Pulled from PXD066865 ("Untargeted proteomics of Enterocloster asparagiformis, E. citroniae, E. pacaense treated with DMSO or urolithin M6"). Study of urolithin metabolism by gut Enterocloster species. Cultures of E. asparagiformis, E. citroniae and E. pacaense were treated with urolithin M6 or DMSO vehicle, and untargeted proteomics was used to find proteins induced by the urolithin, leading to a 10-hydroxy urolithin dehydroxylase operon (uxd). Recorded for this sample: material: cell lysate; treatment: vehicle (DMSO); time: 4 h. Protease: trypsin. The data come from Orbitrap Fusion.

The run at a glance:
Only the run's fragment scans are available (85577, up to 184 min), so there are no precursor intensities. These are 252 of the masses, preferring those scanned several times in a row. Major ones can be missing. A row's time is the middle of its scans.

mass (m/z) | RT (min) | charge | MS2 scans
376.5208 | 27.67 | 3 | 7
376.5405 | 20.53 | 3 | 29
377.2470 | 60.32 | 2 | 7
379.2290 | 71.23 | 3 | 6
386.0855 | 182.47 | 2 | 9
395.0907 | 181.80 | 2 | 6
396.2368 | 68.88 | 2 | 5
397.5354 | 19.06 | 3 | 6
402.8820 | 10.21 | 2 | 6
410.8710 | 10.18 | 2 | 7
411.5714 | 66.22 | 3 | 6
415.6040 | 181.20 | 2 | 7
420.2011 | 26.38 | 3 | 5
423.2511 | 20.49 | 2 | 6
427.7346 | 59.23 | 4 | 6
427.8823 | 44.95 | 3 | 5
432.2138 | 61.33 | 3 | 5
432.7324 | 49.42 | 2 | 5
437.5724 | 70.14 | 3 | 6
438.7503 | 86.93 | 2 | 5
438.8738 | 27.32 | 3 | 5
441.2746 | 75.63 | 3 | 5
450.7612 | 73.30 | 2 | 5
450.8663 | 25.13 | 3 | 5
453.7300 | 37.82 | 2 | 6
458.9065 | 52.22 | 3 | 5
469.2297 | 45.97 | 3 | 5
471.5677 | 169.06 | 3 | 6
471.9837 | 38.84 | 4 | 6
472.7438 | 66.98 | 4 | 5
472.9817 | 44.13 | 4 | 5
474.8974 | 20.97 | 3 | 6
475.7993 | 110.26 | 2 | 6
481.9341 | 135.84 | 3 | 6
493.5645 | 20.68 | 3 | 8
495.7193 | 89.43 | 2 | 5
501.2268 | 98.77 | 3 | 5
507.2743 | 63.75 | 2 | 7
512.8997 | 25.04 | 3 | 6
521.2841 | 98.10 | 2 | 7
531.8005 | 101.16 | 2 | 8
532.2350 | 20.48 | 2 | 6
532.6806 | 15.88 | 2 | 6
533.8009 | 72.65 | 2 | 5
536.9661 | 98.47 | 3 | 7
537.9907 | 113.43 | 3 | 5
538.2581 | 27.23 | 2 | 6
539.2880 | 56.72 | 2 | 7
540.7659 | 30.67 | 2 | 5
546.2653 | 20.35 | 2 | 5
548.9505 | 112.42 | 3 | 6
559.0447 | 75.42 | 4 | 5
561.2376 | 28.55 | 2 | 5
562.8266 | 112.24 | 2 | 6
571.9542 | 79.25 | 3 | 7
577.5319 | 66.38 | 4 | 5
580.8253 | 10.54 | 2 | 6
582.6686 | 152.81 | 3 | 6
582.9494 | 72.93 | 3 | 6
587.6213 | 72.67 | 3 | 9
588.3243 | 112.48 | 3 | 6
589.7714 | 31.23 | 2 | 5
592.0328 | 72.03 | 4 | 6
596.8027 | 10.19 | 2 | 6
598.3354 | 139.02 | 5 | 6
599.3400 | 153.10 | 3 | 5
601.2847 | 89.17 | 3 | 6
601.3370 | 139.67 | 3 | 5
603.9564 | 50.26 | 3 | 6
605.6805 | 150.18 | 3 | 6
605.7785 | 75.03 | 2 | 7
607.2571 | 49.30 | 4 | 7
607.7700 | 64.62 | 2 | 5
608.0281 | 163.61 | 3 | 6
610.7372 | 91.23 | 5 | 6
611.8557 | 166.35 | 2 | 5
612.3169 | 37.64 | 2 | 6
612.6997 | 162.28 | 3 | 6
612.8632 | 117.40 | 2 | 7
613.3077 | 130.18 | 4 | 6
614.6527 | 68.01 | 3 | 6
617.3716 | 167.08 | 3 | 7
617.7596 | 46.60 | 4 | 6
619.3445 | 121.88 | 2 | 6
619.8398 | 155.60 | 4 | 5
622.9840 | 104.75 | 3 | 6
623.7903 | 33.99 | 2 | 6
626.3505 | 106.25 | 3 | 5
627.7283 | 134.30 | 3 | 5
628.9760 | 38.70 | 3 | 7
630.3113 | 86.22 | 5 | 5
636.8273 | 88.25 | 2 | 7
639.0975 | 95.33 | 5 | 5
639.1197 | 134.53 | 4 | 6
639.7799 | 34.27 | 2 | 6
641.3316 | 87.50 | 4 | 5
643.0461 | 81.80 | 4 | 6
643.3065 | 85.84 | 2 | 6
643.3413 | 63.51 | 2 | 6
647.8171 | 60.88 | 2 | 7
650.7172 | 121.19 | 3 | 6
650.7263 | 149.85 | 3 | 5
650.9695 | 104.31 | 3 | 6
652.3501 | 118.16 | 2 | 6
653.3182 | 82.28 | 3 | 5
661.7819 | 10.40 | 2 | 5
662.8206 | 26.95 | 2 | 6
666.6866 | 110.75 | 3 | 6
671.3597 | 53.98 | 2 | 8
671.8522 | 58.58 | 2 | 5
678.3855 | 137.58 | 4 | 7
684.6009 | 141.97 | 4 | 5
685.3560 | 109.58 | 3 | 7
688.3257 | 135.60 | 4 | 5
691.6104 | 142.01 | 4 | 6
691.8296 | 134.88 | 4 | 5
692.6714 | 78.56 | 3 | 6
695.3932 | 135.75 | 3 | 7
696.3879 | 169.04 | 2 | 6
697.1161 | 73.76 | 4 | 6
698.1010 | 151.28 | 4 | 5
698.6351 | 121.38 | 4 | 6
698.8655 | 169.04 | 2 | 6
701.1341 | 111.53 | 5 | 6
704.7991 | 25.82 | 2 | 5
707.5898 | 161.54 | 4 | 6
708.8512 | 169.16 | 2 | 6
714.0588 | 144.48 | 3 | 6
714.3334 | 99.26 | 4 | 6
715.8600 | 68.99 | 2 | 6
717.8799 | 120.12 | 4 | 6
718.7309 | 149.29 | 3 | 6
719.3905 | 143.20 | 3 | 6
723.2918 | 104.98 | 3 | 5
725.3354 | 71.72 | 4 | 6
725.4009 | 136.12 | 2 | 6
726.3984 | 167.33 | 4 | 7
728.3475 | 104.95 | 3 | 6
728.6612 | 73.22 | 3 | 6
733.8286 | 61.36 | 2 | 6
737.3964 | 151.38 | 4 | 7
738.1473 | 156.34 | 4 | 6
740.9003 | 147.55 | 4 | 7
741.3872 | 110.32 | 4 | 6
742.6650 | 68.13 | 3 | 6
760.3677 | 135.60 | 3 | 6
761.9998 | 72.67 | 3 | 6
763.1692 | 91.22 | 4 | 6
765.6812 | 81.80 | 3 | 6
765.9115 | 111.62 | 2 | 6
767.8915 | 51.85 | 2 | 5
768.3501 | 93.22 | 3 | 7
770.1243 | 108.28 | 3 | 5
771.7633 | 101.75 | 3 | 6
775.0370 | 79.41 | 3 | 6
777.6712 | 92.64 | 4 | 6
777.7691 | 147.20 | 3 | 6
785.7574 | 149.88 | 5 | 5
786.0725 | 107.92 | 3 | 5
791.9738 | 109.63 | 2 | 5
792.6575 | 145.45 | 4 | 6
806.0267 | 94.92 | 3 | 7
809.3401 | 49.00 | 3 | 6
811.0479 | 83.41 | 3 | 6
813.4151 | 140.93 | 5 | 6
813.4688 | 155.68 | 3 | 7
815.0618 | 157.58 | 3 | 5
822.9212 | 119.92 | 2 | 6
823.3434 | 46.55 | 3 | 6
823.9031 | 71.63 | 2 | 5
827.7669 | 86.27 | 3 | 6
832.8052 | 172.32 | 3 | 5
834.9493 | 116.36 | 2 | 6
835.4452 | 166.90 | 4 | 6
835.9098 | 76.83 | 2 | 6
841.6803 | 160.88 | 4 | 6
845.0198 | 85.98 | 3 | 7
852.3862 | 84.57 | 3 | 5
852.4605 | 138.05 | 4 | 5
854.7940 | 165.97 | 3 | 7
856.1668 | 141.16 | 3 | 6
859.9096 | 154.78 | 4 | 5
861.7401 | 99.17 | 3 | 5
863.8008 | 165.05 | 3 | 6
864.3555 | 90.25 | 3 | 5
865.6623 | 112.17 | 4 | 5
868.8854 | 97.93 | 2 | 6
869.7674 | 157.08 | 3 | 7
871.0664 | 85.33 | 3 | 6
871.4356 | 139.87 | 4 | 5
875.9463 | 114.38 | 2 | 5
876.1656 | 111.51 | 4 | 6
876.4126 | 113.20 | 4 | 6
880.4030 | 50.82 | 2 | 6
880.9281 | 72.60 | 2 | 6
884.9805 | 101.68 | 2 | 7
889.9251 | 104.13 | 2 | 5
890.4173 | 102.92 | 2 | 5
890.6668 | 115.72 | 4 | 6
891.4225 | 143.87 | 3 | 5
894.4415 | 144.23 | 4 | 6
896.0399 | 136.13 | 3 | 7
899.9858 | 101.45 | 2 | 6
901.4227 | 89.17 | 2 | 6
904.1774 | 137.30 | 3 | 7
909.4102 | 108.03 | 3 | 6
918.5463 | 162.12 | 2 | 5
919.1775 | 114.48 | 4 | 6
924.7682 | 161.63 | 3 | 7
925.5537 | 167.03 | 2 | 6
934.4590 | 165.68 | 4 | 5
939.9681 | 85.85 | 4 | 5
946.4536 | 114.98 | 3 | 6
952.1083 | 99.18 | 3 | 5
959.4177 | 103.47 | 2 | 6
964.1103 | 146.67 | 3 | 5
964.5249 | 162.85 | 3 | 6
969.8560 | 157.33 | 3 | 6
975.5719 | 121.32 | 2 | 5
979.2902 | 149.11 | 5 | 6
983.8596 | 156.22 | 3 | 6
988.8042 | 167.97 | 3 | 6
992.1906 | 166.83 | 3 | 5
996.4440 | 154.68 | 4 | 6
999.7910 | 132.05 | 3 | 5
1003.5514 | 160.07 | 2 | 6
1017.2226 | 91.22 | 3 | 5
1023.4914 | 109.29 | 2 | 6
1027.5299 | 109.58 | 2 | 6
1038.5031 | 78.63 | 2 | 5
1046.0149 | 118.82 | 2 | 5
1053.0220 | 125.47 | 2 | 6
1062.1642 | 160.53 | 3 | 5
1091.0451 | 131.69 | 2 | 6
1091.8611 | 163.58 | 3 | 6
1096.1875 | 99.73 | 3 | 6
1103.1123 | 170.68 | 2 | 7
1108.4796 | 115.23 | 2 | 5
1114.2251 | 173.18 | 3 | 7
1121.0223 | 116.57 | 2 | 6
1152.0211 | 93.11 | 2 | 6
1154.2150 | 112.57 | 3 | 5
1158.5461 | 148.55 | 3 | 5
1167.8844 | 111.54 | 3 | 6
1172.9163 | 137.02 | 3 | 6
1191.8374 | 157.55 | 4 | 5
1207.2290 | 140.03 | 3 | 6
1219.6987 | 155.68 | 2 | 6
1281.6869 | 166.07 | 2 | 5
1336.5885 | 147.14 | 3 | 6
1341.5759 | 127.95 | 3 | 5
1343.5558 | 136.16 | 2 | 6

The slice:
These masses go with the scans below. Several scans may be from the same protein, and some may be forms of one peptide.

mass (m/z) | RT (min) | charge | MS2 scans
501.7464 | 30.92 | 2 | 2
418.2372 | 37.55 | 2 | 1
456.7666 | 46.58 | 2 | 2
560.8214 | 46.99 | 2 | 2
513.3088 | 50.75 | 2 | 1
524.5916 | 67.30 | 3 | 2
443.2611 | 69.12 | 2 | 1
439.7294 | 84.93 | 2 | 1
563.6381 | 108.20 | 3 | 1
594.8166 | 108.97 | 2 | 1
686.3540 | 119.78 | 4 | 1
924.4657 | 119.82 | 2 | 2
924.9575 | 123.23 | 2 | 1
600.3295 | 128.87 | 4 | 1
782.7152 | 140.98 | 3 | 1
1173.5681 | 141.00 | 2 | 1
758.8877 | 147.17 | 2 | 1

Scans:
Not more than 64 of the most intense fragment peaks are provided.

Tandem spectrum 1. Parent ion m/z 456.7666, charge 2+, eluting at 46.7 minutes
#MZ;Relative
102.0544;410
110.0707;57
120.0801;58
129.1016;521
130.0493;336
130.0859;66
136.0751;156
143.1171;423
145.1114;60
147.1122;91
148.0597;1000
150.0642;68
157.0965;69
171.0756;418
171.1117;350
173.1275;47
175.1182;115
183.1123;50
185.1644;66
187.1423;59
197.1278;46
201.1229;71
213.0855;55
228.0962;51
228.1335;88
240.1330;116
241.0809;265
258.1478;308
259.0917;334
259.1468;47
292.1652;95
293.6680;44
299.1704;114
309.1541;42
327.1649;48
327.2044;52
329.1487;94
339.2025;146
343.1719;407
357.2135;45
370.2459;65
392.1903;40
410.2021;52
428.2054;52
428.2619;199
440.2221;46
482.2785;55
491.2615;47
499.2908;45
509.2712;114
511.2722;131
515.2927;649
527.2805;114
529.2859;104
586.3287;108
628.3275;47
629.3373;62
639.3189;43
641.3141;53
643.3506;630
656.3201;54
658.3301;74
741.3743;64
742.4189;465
Rank 1: AVVGAPVSGR
Certainty: firm, 99%
Source protein: PTS system, glucose subfamily, IIA component (ptbA, C0D229, [Clostridium] asparagiforme)
Assignments: a(2) 143.12; b(2) 171.11; y(1) 175.12; internal VGA 228.13; y(5)²⁺ 258.15; y(6)²⁺ 293.67; b(4) 327.20; y(5) 515.29; y(6) 586.33; y(7) 643.35; y(8) 742.42

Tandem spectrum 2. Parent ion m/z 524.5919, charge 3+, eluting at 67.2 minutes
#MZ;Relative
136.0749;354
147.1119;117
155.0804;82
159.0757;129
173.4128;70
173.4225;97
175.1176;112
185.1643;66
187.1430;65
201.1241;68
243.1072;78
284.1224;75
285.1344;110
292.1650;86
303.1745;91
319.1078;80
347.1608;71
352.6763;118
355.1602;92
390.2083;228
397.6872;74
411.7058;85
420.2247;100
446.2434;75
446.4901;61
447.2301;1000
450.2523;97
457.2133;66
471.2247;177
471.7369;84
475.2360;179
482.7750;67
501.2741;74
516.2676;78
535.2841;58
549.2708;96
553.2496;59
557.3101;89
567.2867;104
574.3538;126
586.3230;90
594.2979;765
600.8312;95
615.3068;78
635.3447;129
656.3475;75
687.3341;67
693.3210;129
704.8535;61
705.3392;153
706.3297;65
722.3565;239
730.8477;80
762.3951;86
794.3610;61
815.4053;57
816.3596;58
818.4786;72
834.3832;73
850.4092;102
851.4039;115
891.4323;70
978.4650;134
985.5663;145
Rank 1: YKQFGPEQFGGASR
Certainty: firm, 99%
Source protein: Orotidine 5'-phosphate decarboxylase (pyrF, A0ABV1D4L8, Enterocloster hominis)
Assignments: Y immonium 136.07; internal GP 155.08; internal AS 159.08; y(1) 175.12; internal GPE 284.12; b(2) 292.17; b(6)-NH3²⁺ 352.68; internal PEQ 355.16; y(4) 390.21; b(3) 420.22; y(5) 447.23; b(4) 567.29; y(6) 594.30; y(13)²⁺ 704.85; y(7) 722.36; b(7) 850.41; y(8) 851.40; b(8) 978.47

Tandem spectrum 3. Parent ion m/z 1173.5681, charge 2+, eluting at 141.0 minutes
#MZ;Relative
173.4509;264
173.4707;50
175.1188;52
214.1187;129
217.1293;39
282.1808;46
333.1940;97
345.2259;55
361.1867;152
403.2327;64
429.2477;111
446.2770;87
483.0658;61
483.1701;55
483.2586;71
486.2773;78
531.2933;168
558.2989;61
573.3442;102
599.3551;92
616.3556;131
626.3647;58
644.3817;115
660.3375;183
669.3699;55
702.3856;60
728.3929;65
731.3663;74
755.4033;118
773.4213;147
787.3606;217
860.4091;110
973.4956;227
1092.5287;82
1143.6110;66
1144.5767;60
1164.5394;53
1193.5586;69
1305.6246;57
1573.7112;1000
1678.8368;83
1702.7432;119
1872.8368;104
Rank 1: AAAFLGLEPGDC[+58.0055]AVIEDAEAGIR
Certainty: good, 90%
Source protein: Beta-phosphoglucomutase (pgmB, C0CX73, [Clostridium] asparagiforme)
Assignments: y(1) 175.12; b(3) 214.12; a(4) 333.19; y(3) 345.23; b(4) 361.19; internal AAFL 403.23; b(6) 531.29; b(7)-H2O 626.36; b(7) 644.38; y(7) 731.37; b(8)-H2O 755.40; b(8) 773.42; y(15)²⁺ 787.36; y(8) 860.41; y(9) 973.50; y(11) 1143.61; y(15) 1573.71; y(16) 1702.74; y(18) 1872.84

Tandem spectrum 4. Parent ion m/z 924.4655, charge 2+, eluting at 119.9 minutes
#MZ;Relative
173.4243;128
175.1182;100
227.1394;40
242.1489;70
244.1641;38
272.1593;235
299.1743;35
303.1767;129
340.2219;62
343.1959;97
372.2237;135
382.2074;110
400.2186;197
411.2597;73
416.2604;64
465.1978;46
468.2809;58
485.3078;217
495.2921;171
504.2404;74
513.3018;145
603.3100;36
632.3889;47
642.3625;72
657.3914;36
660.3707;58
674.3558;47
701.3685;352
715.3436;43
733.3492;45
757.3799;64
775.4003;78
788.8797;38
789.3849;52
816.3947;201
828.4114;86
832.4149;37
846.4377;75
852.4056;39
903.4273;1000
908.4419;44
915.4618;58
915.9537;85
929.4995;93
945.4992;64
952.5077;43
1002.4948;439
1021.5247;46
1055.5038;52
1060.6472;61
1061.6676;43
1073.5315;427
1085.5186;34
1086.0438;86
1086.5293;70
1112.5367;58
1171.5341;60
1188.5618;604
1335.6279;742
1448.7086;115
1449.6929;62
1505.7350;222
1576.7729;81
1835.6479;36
Rank 1: TGIAGLFDAVSDGNNIQR
Certainty: firm, 99%
Source protein: Beta-phosphoglucomutase (pgmB, C0CX73, [Clostridium] asparagiforme)
Assignments: y(1) 175.12; internal IQ 242.15; a(3) 244.16; b(3) 272.16; y(2) 303.18; b(4) 343.20; a(5) 372.22; b(5)-H2O 382.21; b(5) 400.22; y(3) 416.26; a(6) 485.31; b(6)-H2O 495.29; b(6) 513.30; b(7)-H2O 642.36; b(7) 660.37; y(6) 701.37; b(8)-H2O 757.38; b(8) 775.40; y(7) 816.39; b(9) 846.44; y(8) 903.43; prec-H2O²⁺ 915.46; prec-NH3²⁺ 915.95; b(10) 945.50; y(9) 1002.49; y(10) 1073.53; y(11)-NH3 1171.53; y(11) 1188.56; y(12) 1335.63; y(13) 1448.71; y(14) 1505.74; y(15) 1576.77

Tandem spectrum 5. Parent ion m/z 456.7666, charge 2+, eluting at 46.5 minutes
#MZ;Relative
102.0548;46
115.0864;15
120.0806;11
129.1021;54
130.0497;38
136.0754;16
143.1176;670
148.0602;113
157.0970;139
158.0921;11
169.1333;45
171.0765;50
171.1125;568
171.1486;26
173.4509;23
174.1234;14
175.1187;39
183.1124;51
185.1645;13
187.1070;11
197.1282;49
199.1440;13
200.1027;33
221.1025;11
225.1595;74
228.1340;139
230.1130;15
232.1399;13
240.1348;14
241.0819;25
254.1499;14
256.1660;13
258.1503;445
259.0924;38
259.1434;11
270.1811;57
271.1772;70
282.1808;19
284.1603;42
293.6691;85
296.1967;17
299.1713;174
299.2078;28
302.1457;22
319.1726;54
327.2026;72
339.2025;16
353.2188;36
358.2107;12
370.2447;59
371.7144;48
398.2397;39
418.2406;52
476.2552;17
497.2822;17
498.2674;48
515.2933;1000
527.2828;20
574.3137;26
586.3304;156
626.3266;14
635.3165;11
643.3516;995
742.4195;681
Same precursor as scan 1 and at about the same time. Recurring here: that scan's b(4), y(1), y(5), y(5)²⁺, y(6), y(6)²⁺, y(7) and y(8).
Rank 1: AVVGAPVSGR
Certainty: firm, 99%
Source protein: PTS system, glucose subfamily, IIA component (ptbA, C0D229, [Clostridium] asparagiforme)
Assignments: internal VG-CO 129.10; a(2) 143.12; internal VG 157.10; y(1)-NH3 158.09; internal PV-CO 169.13; b(2) 171.11; internal VV-CO 171.15; y(1) 175.12; internal VS 187.11; internal PV 197.13; internal VV 199.14; internal VGA 228.13; y(2) 232.14; internal VVG 256.17; y(5)²⁺ 258.15; b(3) 270.18; internal PVS 284.16; y(6)²⁺ 293.67; a(4) 299.21; y(3)-NH3 302.15; y(3) 319.17; b(4) 327.20; a(5) 370.24; y(8)²⁺ 371.71; b(5) 398.24; y(4) 418.24; y(5)-H2O 497.28; y(5)-NH3 498.27; y(5) 515.29; y(6) 586.33; y(7)-NH3 626.33; y(7) 643.35; y(8) 742.42

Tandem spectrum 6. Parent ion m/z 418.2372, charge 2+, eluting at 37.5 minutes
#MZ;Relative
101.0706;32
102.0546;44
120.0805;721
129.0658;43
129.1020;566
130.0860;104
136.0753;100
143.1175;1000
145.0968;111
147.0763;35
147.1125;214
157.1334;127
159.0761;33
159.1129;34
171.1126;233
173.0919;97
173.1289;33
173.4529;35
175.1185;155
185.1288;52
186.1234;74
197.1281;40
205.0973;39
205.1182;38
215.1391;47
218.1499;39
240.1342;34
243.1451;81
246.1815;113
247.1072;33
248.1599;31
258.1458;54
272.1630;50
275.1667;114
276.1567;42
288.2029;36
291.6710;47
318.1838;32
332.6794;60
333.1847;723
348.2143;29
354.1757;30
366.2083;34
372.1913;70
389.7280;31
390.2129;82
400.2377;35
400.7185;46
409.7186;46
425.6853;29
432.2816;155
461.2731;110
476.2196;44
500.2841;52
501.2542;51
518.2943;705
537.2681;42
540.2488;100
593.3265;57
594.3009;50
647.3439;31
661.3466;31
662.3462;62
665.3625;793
Rank 1: GLFGGKEK
Certainty: good, 95%
Source protein: PTS system, glucose subfamily, IIA component (ptbA, C0D229, [Clostridium] asparagiforme)
Assignments: E immonium 102.05; F immonium 120.08; y(1)-H2O 129.10; y(1)-NH3 130.09; a(2) 143.12; y(1) 147.11; b(2) 171.11; internal GK 186.12; internal FG 205.10; internal GGK 243.15; y(2)-H2O 258.15; y(2) 276.16; b(3) 318.18; y(6)²⁺ 333.18; internal GGKE 372.19; y(7)²⁺ 389.73; internal FGGK 390.21; y(4) 461.27; y(5)-H2O 500.28; y(5) 518.29; y(6)-H2O 647.34; y(6) 665.36

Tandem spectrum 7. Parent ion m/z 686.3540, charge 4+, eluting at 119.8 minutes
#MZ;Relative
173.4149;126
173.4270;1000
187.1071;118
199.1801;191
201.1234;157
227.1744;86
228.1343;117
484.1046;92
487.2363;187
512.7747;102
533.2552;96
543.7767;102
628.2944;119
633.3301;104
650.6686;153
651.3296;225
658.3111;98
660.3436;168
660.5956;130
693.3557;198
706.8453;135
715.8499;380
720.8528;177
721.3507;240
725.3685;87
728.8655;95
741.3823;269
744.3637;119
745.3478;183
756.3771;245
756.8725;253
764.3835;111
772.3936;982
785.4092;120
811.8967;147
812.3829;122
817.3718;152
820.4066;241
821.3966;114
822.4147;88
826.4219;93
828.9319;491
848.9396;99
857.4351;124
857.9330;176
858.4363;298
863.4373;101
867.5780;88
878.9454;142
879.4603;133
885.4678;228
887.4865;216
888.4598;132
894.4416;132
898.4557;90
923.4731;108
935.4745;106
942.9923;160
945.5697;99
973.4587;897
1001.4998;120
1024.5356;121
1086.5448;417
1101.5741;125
Rank 1: GVSREESLDIILENYHGLALGAEEK
Certainty: good, 90%
Source protein: Beta-phosphoglucomutase (pgmB, C0CX73, [Clostridium] asparagiforme)
Assignments: internal VS 187.11; internal II-CO 199.18; internal SL 201.12; internal II 227.17; b(9)²⁺ 487.24; y(10)²⁺ 512.77; y(5) 533.26; b(10)²⁺ 543.78; y(12)²⁺ 651.33; b(6) 658.31; y(13)-H2O²⁺ 706.85; y(13)²⁺ 715.85; b(7) 745.35; y(14)²⁺ 772.39; y(15)²⁺ 828.93; b(8) 858.44; y(16)²⁺ 885.47; y(9) 887.49; y(17)²⁺ 942.99; b(9) 973.46; y(10) 1024.54; b(10) 1086.54

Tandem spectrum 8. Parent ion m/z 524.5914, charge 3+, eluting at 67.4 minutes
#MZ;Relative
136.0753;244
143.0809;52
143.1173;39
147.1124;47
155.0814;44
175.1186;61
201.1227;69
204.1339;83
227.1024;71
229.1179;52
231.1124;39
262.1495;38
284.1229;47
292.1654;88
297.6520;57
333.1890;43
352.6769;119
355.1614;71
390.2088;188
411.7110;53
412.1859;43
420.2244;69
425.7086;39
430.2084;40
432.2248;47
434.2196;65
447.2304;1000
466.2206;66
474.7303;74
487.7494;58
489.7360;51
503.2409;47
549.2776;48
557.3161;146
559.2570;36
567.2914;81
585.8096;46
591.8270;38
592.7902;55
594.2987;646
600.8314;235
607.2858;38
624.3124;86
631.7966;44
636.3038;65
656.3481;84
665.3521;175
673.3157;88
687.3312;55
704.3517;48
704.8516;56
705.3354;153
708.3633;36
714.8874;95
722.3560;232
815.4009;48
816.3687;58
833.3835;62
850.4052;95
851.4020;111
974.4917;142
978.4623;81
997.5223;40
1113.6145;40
The same precursor as scan 2 and at about the same time. Shared peaks include that scan's b(8), y(1), y(4), y(5), y(6), y(7), y(8) and y(13)²⁺.
Rank 1: YKQFGPEQFGGASR
Certainty: firm, 99%
Source protein: Orotidine 5'-phosphate decarboxylase (pyrF, A0ABV1D4L8, Enterocloster hominis)
Assignments: Y immonium 136.08; internal GP 155.08; y(1) 175.12; internal PE 227.10; y(2) 262.15; internal GPE 284.12; b(2) 292.17; y(6)²⁺ 297.65; y(3) 333.19; b(6)-NH3²⁺ 352.68; internal PEQ 355.16; y(4) 390.21; b(3) 420.22; b(7)²⁺ 425.71; y(5)-NH3 430.21; y(5) 447.23; y(9)-NH3²⁺ 466.22; y(9)²⁺ 474.73; b(8)²⁺ 489.74; y(10)²⁺ 503.24; b(4)-H2O 549.28; b(4) 567.29; y(6) 594.30; b(5)-NH3 607.29; b(5) 624.31; y(12)-H2O²⁺ 631.80; y(13)²⁺ 704.85; y(7)-NH3 705.34; y(7) 722.36; b(7)-NH3 833.38; b(7) 850.41; y(8) 851.40; b(8) 978.46

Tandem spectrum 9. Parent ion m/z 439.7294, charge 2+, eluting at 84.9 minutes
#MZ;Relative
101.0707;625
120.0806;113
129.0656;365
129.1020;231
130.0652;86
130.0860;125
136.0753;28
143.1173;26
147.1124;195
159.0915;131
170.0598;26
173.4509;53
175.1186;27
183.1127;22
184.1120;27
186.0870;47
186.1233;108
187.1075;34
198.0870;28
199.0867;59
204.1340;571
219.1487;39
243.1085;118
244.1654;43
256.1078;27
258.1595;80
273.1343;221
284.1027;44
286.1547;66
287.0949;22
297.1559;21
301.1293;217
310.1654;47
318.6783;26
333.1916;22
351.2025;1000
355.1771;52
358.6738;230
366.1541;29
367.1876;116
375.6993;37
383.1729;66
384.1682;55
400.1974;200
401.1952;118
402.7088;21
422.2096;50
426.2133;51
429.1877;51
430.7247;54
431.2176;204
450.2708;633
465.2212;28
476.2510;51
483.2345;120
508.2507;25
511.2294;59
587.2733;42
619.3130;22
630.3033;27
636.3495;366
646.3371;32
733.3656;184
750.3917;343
Rank 1: GANWVFGK
Certainty: firm, 99%
Source protein: Cupin domain protein (CLOSTASPAR_03397, C0D2A8, [Clostridium] asparagiforme)
Assignments: a(2) 101.07; F immonium 120.08; b(2) 129.07; y(1)-H2O 129.10; y(1)-NH3 130.09; y(1) 147.11; W immonium 159.09; internal AN 186.09; y(2)-H2O 186.12; y(2)-NH3 187.11; y(2) 204.13; b(3) 243.11; internal WV-CO 258.16; internal NW-CO 273.13; internal WV 286.15; internal NW 301.13; y(5)-NH3²⁺ 310.17; y(5)²⁺ 318.68; y(3)-H2O 333.19; y(3) 351.20; y(6)-NH3²⁺ 367.19; y(6)²⁺ 375.70; internal NWV 400.20; a(4) 401.20; y(7)-NH3²⁺ 402.71; b(4) 429.19; prec-H2O²⁺ 430.72; prec-NH3²⁺ 431.22; y(4) 450.27; b(5)-NH3 511.23; y(5) 636.35; y(6)-NH3 733.37; y(6) 750.39

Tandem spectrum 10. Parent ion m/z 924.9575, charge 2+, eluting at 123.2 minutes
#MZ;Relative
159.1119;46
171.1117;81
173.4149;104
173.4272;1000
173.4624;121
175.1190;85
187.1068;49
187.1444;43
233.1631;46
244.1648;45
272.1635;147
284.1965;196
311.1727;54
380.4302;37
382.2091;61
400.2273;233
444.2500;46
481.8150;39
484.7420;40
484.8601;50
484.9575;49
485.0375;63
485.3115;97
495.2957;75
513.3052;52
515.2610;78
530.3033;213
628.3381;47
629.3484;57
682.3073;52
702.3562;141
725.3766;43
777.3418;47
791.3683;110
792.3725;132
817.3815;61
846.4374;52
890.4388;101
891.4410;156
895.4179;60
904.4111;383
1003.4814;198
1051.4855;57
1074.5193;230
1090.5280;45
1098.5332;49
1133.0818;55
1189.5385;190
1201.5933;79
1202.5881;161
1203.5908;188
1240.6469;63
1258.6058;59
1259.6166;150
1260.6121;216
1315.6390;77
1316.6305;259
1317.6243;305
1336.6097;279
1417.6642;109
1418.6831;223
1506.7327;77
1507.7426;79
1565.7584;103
Compared with scan 4, the neutral mass is about 0.98 Da heavier. Recurring here: scan 4's b(3), b(6), b(9) and y(1). Moved by the same mass: that scan's y(6) to 702.36, y(7) to 817.38, y(8) to 904.41, y(9) to 1003.48, y(10) to 1074.52.
Rank 1: TGIAGLFDAVSDGN[Deamidated]NIQR
Certainty: good, 95%
Source protein: Beta-phosphoglucomutase (pgmB, C0CX73, [Clostridium] asparagiforme)
Assignments: y(1) 175.12; a(3) 244.16; b(3) 272.16; b(5)-H2O 382.21; a(6) 485.31; b(6)-H2O 495.30; b(6) 513.31; y(4) 530.30; y(6) 702.36; y(7) 817.38; b(9) 846.44; y(8) 904.41; y(9) 1003.48; y(10) 1074.52; y(11) 1189.54; y(12) 1336.61; y(14) 1506.73; y(14) M+1 1507.74

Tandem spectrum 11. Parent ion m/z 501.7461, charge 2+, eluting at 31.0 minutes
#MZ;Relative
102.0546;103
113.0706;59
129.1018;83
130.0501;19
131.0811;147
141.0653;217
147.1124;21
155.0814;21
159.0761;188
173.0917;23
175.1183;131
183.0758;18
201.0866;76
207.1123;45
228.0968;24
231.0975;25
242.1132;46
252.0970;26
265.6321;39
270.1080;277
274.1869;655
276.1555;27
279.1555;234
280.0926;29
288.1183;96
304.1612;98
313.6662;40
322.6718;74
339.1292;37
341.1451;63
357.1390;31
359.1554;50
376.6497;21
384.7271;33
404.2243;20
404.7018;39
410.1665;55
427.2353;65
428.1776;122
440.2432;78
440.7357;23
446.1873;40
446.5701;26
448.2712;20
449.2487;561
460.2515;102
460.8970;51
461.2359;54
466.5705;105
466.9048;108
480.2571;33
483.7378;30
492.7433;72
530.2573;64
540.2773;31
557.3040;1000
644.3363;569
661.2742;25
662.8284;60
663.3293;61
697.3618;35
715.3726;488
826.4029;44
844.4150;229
Rank 1: GTEASPGVER
Certainty: firm, 99%
Source protein: Cupin domain protein (CLOSTASPAR_03397, C0D2A8, [Clostridium] asparagiforme)
Assignments: E immonium 102.05; a(2) 131.08; b(2)-H2O 141.07; internal PG 155.08; b(2) 159.08; internal EA-CO 173.09; y(1) 175.12; internal EA-H2O 183.08; internal EA 201.09; internal TE 231.10; internal SPG 242.11; b(3)-H2O 270.11; y(5)²⁺ 279.16; b(3) 288.12; y(2) 304.16; y(6)-H2O²⁺ 313.67; y(6)²⁺ 322.67; b(4)-H2O 341.15; b(4) 359.16; b(5)-H2O 428.18; b(5) 446.19; y(4) 460.25; prec-H2O²⁺ 492.74; y(5)-NH3 540.28; y(5) 557.30; y(6) 644.34; y(7)-H2O 697.36; y(7) 715.37; y(8)-H2O 826.40; y(8) 844.42

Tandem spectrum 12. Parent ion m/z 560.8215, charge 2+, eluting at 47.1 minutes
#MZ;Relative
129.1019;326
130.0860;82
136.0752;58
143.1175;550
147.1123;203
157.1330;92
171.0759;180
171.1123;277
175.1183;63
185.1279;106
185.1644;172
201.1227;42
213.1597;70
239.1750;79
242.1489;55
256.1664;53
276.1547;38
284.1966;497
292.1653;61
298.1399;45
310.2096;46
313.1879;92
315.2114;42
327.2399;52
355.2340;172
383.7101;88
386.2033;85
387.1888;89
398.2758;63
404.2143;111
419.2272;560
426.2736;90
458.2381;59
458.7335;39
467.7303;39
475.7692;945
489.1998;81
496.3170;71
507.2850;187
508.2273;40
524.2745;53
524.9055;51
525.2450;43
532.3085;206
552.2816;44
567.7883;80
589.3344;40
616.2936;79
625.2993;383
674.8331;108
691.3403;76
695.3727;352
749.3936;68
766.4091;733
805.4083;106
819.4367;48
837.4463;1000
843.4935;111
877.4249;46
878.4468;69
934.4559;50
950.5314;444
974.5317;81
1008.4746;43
Rank 1: GIIAAYKQEK
Certainty: firm, 99%
Source protein: Orotidine 5'-phosphate decarboxylase (pyrF, A0ABV1D4L8, Enterocloster hominis)
Assignments: y(1)-H2O 129.10; y(1)-NH3 130.09; Y immonium 136.08; a(2) 143.12; y(1) 147.11; internal IA-CO 157.13; b(2) 171.11; internal IA 185.13; internal IAA 256.17; y(2) 276.15; b(3) 284.20; internal YK 292.17; a(4) 327.24; b(4) 355.23; y(6)²⁺ 383.71; y(3)-H2O 386.20; y(3)-NH3 387.19; a(5) 398.28; y(3) 404.21; y(7)²⁺ 419.23; b(5) 426.27; y(8)²⁺ 475.77; y(4) 532.31; b(6) 589.33; y(5) 695.37; y(6) 766.41; y(7)-H2O 819.44; y(7) 837.45; y(8) 950.53; b(9) 974.53

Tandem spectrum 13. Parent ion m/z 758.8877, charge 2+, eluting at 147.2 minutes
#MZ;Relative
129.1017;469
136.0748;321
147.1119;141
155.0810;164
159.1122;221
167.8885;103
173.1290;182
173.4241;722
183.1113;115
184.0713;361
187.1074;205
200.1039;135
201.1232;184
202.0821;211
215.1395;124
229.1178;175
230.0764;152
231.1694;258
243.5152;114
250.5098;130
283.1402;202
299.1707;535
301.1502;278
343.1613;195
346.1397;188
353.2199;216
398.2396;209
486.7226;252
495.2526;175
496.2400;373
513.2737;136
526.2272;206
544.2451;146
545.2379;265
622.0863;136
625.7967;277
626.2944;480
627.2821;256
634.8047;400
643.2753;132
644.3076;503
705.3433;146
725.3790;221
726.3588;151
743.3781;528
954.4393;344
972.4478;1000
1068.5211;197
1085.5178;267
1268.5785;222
Rank 1: QAVVDMVNDINSVL
Certainty: firm, 99%
Source protein: Orotidine 5'-phosphate decarboxylase (pyrF, A0ABV1D4L8, Enterocloster hominis)
Assignments: internal SV-CO 159.11; internal NS-H2O 184.07; internal SV 187.11; b(2) 200.10; internal DI-CO 201.12; internal NS 202.08; internal DI 229.12; internal ND 230.08; y(2) 231.17; internal NSV-H2O 283.14; b(3) 299.17; internal NSV 301.15; internal NDI 343.16; b(4) 398.24; b(5)-H2O 495.25; b(5)-NH3 496.24; b(5) 513.27; b(6)-H2O 626.29; b(6)-NH3 627.28; b(6) 644.31; b(7)-NH3 726.36; b(7) 743.38; b(9)-H2O 954.44; b(9) 972.45; b(10)-NH3 1068.52; b(10) 1085.52; b(12)-H2O 1268.58

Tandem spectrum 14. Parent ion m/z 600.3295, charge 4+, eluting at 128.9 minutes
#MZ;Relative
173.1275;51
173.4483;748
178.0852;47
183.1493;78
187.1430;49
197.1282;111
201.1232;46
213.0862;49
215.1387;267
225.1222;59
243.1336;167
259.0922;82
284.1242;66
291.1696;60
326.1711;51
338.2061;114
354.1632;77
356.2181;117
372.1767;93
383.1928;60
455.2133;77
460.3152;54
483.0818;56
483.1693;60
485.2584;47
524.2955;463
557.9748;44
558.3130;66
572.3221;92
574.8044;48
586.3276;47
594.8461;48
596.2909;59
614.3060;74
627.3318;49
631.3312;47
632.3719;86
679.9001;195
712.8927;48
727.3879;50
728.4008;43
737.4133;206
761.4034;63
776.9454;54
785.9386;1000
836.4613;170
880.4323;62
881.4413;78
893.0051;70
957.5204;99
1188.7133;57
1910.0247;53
Rank 1: ELLEELTPDAVEEKVKDTLVK
Certainty: firm, 99%
Source protein: Beta-phosphoglucomutase (pgmB, C0CX73, [Clostridium] asparagiforme)
Assignments: internal PD 213.09; a(2) 215.14; b(2)-H2O 225.12; b(2) 243.13; internal EE 259.09; internal PDA 284.12; b(3)-H2O 338.21; internal LEE-H2O 354.16; b(3) 356.22; internal LEE 372.18; internal PDAV 383.19; y(4) 460.32; b(4) 485.26; y(14)³⁺ 524.30; y(15)³⁺ 557.97; y(5)-NH3 558.31; y(10)-NH3²⁺ 586.33; y(10)²⁺ 594.85; b(5)-H2O 596.29; b(5) 614.31; y(12)²⁺ 679.90; b(6) 727.39; y(13)-H2O²⁺ 728.40; y(13)²⁺ 737.41; y(14)²⁺ 785.94; y(15)²⁺ 836.46; y(16)²⁺ 893.01; y(17)²⁺ 957.52

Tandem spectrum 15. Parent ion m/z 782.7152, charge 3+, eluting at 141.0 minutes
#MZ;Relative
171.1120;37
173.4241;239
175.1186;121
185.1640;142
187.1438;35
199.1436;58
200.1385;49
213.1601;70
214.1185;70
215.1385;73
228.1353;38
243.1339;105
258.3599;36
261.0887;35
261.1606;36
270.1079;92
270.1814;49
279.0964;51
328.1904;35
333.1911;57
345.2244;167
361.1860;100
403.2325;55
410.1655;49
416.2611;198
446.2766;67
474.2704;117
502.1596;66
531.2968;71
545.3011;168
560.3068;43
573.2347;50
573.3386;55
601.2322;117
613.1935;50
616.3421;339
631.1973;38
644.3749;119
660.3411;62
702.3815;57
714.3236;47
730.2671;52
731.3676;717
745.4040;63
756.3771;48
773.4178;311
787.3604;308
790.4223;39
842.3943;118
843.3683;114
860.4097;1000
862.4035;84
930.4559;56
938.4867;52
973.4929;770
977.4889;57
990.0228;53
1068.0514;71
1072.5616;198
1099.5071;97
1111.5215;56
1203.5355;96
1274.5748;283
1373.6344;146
Same neutral mass as scan 3, in a different charge state and at about the same time. Shared peaks include scan 3's b(7), b(8), y(1), y(3), y(7), y(8), y(9) and y(15)²⁺.
Rank 1: AAAFLGLEPGDC[+58.0055]AVIEDAEAGIR
Certainty: good, 90%
Source protein: Beta-phosphoglucomutase (pgmB, C0CX73, [Clostridium] asparagiforme)
Assignments: internal LG 171.11; y(1) 175.12; internal VI-CO 185.16; internal VI 213.16; b(3) 214.12; internal LE-CO 215.14; internal LE 243.13; internal FL 261.16; internal PGD 270.11; a(4) 333.19; y(3) 345.22; b(4) 361.19; internal AAFL 403.23; y(4) 416.26; a(5) 446.28; b(5) 474.27; internal PGDC[+58.0055]A 502.16; b(6) 531.30; y(5) 545.30; internal PGDC[+58.0055]AV 601.23; y(6) 616.34; b(7) 644.37; y(7) 731.37; b(8) 773.42; y(15)²⁺ 787.36; y(8)-H2O 842.39; y(8) 860.41; y(9) 973.49; y(10) 1072.56; b(12) 1203.54; b(13) 1274.57; b(14) 1373.63

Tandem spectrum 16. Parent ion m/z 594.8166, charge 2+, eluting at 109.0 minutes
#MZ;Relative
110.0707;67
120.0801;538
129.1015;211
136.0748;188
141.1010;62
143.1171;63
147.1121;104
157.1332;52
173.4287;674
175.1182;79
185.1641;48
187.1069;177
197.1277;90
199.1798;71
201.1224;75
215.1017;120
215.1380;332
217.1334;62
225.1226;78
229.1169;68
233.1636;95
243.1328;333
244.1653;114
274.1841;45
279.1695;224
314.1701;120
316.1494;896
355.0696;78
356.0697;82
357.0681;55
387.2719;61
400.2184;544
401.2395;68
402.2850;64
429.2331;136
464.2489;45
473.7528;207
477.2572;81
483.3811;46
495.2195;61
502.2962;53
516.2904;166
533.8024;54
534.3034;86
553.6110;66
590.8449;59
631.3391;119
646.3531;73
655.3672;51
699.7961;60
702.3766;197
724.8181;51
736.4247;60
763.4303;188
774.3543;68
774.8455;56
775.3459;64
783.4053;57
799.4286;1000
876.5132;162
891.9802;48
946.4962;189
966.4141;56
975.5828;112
Rank 1: ELFPAEDLVR
Certainty: firm, 99%
Source protein: Ornithine carbamoyltransferase (argF, C0CTG3, [Clostridium] asparagiforme)
Assignments: F immonium 120.08; y(1) 175.12; a(2) 215.14; b(2)-H2O 225.12; b(2) 243.13; y(2) 274.18; y(3) 387.27; y(7)²⁺ 400.22; y(8)²⁺ 473.75; y(4) 502.30; y(5) 631.34; y(6) 702.38; y(7) 799.43; y(8) 946.50

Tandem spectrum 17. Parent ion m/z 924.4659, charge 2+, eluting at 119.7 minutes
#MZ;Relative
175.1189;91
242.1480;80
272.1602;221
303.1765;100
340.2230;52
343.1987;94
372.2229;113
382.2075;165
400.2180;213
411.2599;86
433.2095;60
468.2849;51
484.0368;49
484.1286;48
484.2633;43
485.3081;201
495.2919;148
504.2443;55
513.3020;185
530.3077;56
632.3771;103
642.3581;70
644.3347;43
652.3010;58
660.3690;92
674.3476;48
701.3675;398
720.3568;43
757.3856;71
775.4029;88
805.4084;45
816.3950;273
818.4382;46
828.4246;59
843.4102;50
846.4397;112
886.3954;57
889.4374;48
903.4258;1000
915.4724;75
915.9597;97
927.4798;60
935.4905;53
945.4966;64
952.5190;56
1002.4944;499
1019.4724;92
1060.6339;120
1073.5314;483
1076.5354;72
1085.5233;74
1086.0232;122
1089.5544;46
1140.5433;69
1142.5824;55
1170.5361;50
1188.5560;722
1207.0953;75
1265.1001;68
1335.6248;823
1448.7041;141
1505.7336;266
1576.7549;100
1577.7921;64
Same precursor as scan 4 and at about the same time. Shared peaks include that scan's y(8), y(9), y(10), y(11), y(12), y(13), y(14) and y(15).
Rank 1: TGIAGLFDAVSDGNNIQR
Certainty: firm, 99%
Source protein: Beta-phosphoglucomutase (pgmB, C0CX73, [Clostridium] asparagiforme)
Assignments: y(1) 175.12; internal IQ 242.15; b(3) 272.16; y(2) 303.18; b(4) 343.20; a(5) 372.22; b(5)-H2O 382.21; b(5) 400.22; internal GLFD 433.21; a(6) 485.31; b(6)-H2O 495.29; b(6) 513.30; y(4) 530.31; a(7) 632.38; b(7)-H2O 642.36; b(7) 660.37; y(6) 701.37; b(8)-H2O 757.39; b(8) 775.40; y(7) 816.40; a(9) 818.44; b(9)-H2O 828.42; b(9) 846.44; y(8)-NH3 886.40; y(8) 903.43; prec-NH3²⁺ 915.96; b(10) 945.50; y(9) 1002.49; y(10) 1073.53; y(11)-H2O 1170.54; y(11) 1188.56; y(12) 1335.62; y(13) 1448.70; y(14) 1505.73; y(15) 1576.75

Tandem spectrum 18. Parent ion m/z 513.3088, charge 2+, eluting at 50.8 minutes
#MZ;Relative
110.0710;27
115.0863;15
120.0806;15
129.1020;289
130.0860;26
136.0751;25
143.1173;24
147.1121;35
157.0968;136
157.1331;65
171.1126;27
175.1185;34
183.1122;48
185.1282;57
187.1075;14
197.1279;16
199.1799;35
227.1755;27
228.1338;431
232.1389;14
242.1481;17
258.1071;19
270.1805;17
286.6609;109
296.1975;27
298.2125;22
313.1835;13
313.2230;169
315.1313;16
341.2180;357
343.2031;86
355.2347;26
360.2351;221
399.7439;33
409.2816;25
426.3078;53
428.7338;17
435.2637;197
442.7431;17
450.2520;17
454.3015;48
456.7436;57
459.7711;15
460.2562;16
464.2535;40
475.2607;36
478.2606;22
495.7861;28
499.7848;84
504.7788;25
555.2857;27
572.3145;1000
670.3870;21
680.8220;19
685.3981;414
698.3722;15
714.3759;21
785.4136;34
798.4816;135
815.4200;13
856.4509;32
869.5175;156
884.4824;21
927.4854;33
Rank 1: GVAIIPDKGR
Certainty: firm, 99%
Source protein: PTS system, glucose subfamily, IIA component (ptbA, C0D229, [Clostridium] asparagiforme)
Assignments: a(2) 129.10; internal VA-CO 143.12; b(2) 157.10; internal AI-CO 157.13; internal VA 171.11; y(1) 175.12; internal AI 185.13; internal II-CO 199.18; internal II 227.18; b(3) 228.13; y(2) 232.14; y(5)²⁺ 286.66; internal AII 298.21; a(4) 313.22; b(4) 341.22; y(6)²⁺ 343.20; y(3) 360.24; y(7)²⁺ 399.74; a(5) 426.31; y(8)²⁺ 435.26; b(5) 454.30; y(4) 475.26; y(5)-NH3 555.29; y(5) 572.31; y(6) 685.40; y(7) 798.48; y(8) 869.52

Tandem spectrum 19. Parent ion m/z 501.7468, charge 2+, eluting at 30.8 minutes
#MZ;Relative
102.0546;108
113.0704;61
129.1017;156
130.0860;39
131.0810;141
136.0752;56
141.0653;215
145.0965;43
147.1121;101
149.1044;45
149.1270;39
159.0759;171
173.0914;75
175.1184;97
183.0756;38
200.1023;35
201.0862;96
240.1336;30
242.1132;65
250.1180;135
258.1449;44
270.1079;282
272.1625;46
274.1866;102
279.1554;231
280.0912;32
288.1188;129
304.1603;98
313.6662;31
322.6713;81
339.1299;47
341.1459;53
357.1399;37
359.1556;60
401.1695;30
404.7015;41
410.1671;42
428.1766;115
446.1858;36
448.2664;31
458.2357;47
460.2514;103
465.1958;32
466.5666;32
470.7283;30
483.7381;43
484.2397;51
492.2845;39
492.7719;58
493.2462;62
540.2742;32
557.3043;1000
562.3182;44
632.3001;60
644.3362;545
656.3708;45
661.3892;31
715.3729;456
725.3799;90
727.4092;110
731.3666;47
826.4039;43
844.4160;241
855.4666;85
Same precursor as scan 11 and at about the same time. Recurring here: scan 11's y(2), y(4), y(5), y(5)²⁺, y(6), y(6)²⁺, y(7) and y(8).
Rank 1: GTEASPGVER
Certainty: firm, 99%
Source protein: Cupin domain protein (CLOSTASPAR_03397, C0D2A8, [Clostridium] asparagiforme)
Assignments: E immonium 102.05; a(2) 131.08; b(2)-H2O 141.07; b(2) 159.08; internal EA-CO 173.09; y(1) 175.12; internal EA-H2O 183.08; internal EA 201.09; internal SPG 242.11; b(3)-H2O 270.11; y(5)²⁺ 279.16; b(3) 288.12; y(2) 304.16; y(6)-H2O²⁺ 313.67; y(6)²⁺ 322.67; b(4)-H2O 341.15; b(4) 359.16; b(5)-H2O 428.18; b(5) 446.19; y(4) 460.25; y(5)-NH3 540.27; y(5) 557.30; y(6) 644.34; y(7) 715.37; y(8)-H2O 826.40; y(8) 844.42

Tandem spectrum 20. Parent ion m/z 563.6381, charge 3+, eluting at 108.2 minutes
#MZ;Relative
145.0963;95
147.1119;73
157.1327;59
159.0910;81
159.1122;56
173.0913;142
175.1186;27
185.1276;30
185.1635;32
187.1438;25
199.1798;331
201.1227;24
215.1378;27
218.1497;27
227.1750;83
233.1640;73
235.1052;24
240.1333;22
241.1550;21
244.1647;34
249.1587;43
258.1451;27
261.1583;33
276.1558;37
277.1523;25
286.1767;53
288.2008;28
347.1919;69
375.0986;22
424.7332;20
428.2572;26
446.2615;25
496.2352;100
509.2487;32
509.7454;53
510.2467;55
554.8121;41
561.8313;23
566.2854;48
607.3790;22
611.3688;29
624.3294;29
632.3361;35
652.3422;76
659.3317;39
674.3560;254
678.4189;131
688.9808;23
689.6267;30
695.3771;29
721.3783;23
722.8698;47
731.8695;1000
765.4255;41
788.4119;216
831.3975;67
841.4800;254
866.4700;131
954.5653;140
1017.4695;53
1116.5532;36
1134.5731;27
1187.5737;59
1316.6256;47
Rank 1: LIDGRPLYEWVAEK
Certainty: firm, 99%
Source protein: Orotidine 5'-phosphate decarboxylase (pyrF, A0ABV1D4L8, Enterocloster hominis)
Assignments: y(1) 147.11; W immonium 159.09; a(2) 199.18; b(2) 227.18; internal LY-CO 249.16; y(2)-H2O 258.15; y(2) 276.16; internal LY 277.15; y(3) 347.19; y(4) 446.26; y(5) 632.34; y(11)²⁺ 674.36; y(12)-H2O²⁺ 722.87; y(12)²⁺ 731.87; y(13)²⁺ 788.41; y(9) 1134.57
Probably co-isolated: TALYAYLIAK, charge 2, m/z 563.83; its peaks: b(2) 173.09; y(2) 218.15; b(3) 286.18; y(5) 607.38; y(6) 678.42; y(7) 841.48; y(8) 954.57

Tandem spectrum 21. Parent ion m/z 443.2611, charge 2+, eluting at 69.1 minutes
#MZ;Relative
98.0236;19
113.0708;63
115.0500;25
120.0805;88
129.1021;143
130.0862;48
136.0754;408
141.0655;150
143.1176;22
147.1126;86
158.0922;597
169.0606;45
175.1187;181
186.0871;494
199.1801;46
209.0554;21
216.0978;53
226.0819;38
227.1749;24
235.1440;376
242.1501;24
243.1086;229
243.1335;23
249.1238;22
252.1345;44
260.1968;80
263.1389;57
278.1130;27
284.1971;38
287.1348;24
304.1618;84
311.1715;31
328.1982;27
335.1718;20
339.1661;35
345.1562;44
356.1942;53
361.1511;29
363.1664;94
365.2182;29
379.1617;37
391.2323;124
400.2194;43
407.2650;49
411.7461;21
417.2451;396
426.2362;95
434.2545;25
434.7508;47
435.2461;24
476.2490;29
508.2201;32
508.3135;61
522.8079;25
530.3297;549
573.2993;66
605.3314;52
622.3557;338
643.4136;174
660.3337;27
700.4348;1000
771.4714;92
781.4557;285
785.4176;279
Rank 1: NAGLILER
Certainty: firm, 99%
Source protein: Beta-phosphoglucomutase (pgmB, C0CX73, [Clostridium] asparagiforme)
Assignments: a(2) 158.09; b(2)-NH3 169.06; y(1) 175.12; b(2) 186.09; internal LI-CO 199.18; b(3)-NH3 226.08; internal LI 227.17; internal AGL 242.15; b(3) 243.11; internal LE 243.13; internal GLI 284.20; y(2)-NH3 287.13; y(2) 304.16; a(4) 328.20; b(4)-NH3 339.17; b(4) 356.19; y(3)-NH3 400.22; y(3) 417.25; prec-H2O²⁺ 434.25; prec-NH3²⁺ 434.75; y(4) 530.33; y(5) 643.41; y(6) 700.43; y(7) 771.47
Probably co-isolated: VYNTFIK, charge 2, m/z 442.75; its peaks: y(1) 147.11; y(2) 260.20; b(2) 263.14; y(3) 407.27; y(4) 508.31; y(5) 622.36; y(6) 785.42

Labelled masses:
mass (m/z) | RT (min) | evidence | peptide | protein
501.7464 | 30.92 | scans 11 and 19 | GTEASPGVER | Cupin domain protein (C0D2A8)
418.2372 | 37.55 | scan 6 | GLFGGKEK | ptbA
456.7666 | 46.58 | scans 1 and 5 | AVVGAPVSGR | ptbA
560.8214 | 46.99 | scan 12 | GIIAAYKQEK | pyrF
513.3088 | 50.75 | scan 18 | GVAIIPDKGR | ptbA
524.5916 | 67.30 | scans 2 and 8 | YKQFGPEQFGGASR | pyrF
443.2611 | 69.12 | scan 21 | NAGLILER | pgmB
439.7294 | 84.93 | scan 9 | GANWVFGK | Cupin domain protein (C0D2A8)
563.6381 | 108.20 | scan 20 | LIDGRPLYEWVAEK | pyrF
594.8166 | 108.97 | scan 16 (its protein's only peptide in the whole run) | ELFPAEDLVR | argF (rests on one peptide)
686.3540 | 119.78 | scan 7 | GVSREESLDIILENYHGLALGAEEK | pgmB
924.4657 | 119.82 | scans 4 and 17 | TGIAGLFDAVSDGNNIQR | pgmB
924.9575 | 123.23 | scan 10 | TGIAGLFDAVSDGN[Deamidated]NIQR | pgmB
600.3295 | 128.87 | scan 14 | ELLEELTPDAVEEKVKDTLVK | pgmB
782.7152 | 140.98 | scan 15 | AAAFLGLEPGDC[+58.0055]AVIEDAEAGIR | pgmB
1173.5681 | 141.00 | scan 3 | AAAFLGLEPGDC[+58.0055]AVIEDAEAGIR | pgmB
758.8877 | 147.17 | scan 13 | QAVVDMVNDINSVL | pyrF

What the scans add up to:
- Scans 1, 5, 6 and 18: 3 peptides of PTS system, glucose subfamily, IIA component (ptbA, C0D229, [Clostridium] asparagiforme). These scans cover residues 7-24 and 44-53 of its 162 residues.
- Scans 2, 8, 12, 13 and 20: 4 peptides of Orotidine 5'-phosphate decarboxylase (pyrF, A0ABV1D4L8, Enterocloster hominis). These scans cover residues 182-195 and 268-305 of its 305 residues.
- Scans 3, 4, 7, 10, 14, 15, 17 and 21: 5 peptides of Beta-phosphoglucomutase (pgmB, C0CX73, [Clostridium] asparagiforme). These scans cover residues 52-76, 89-109, 125-150 and 161-183 of its 218 residues.
- Scans 9, 11 and 19: 2 peptides of Cupin domain protein (CLOSTASPAR_03397, C0D2A8, [Clostridium] asparagiforme). These scans cover residues 6-13 and 17-26 of its 113 residues.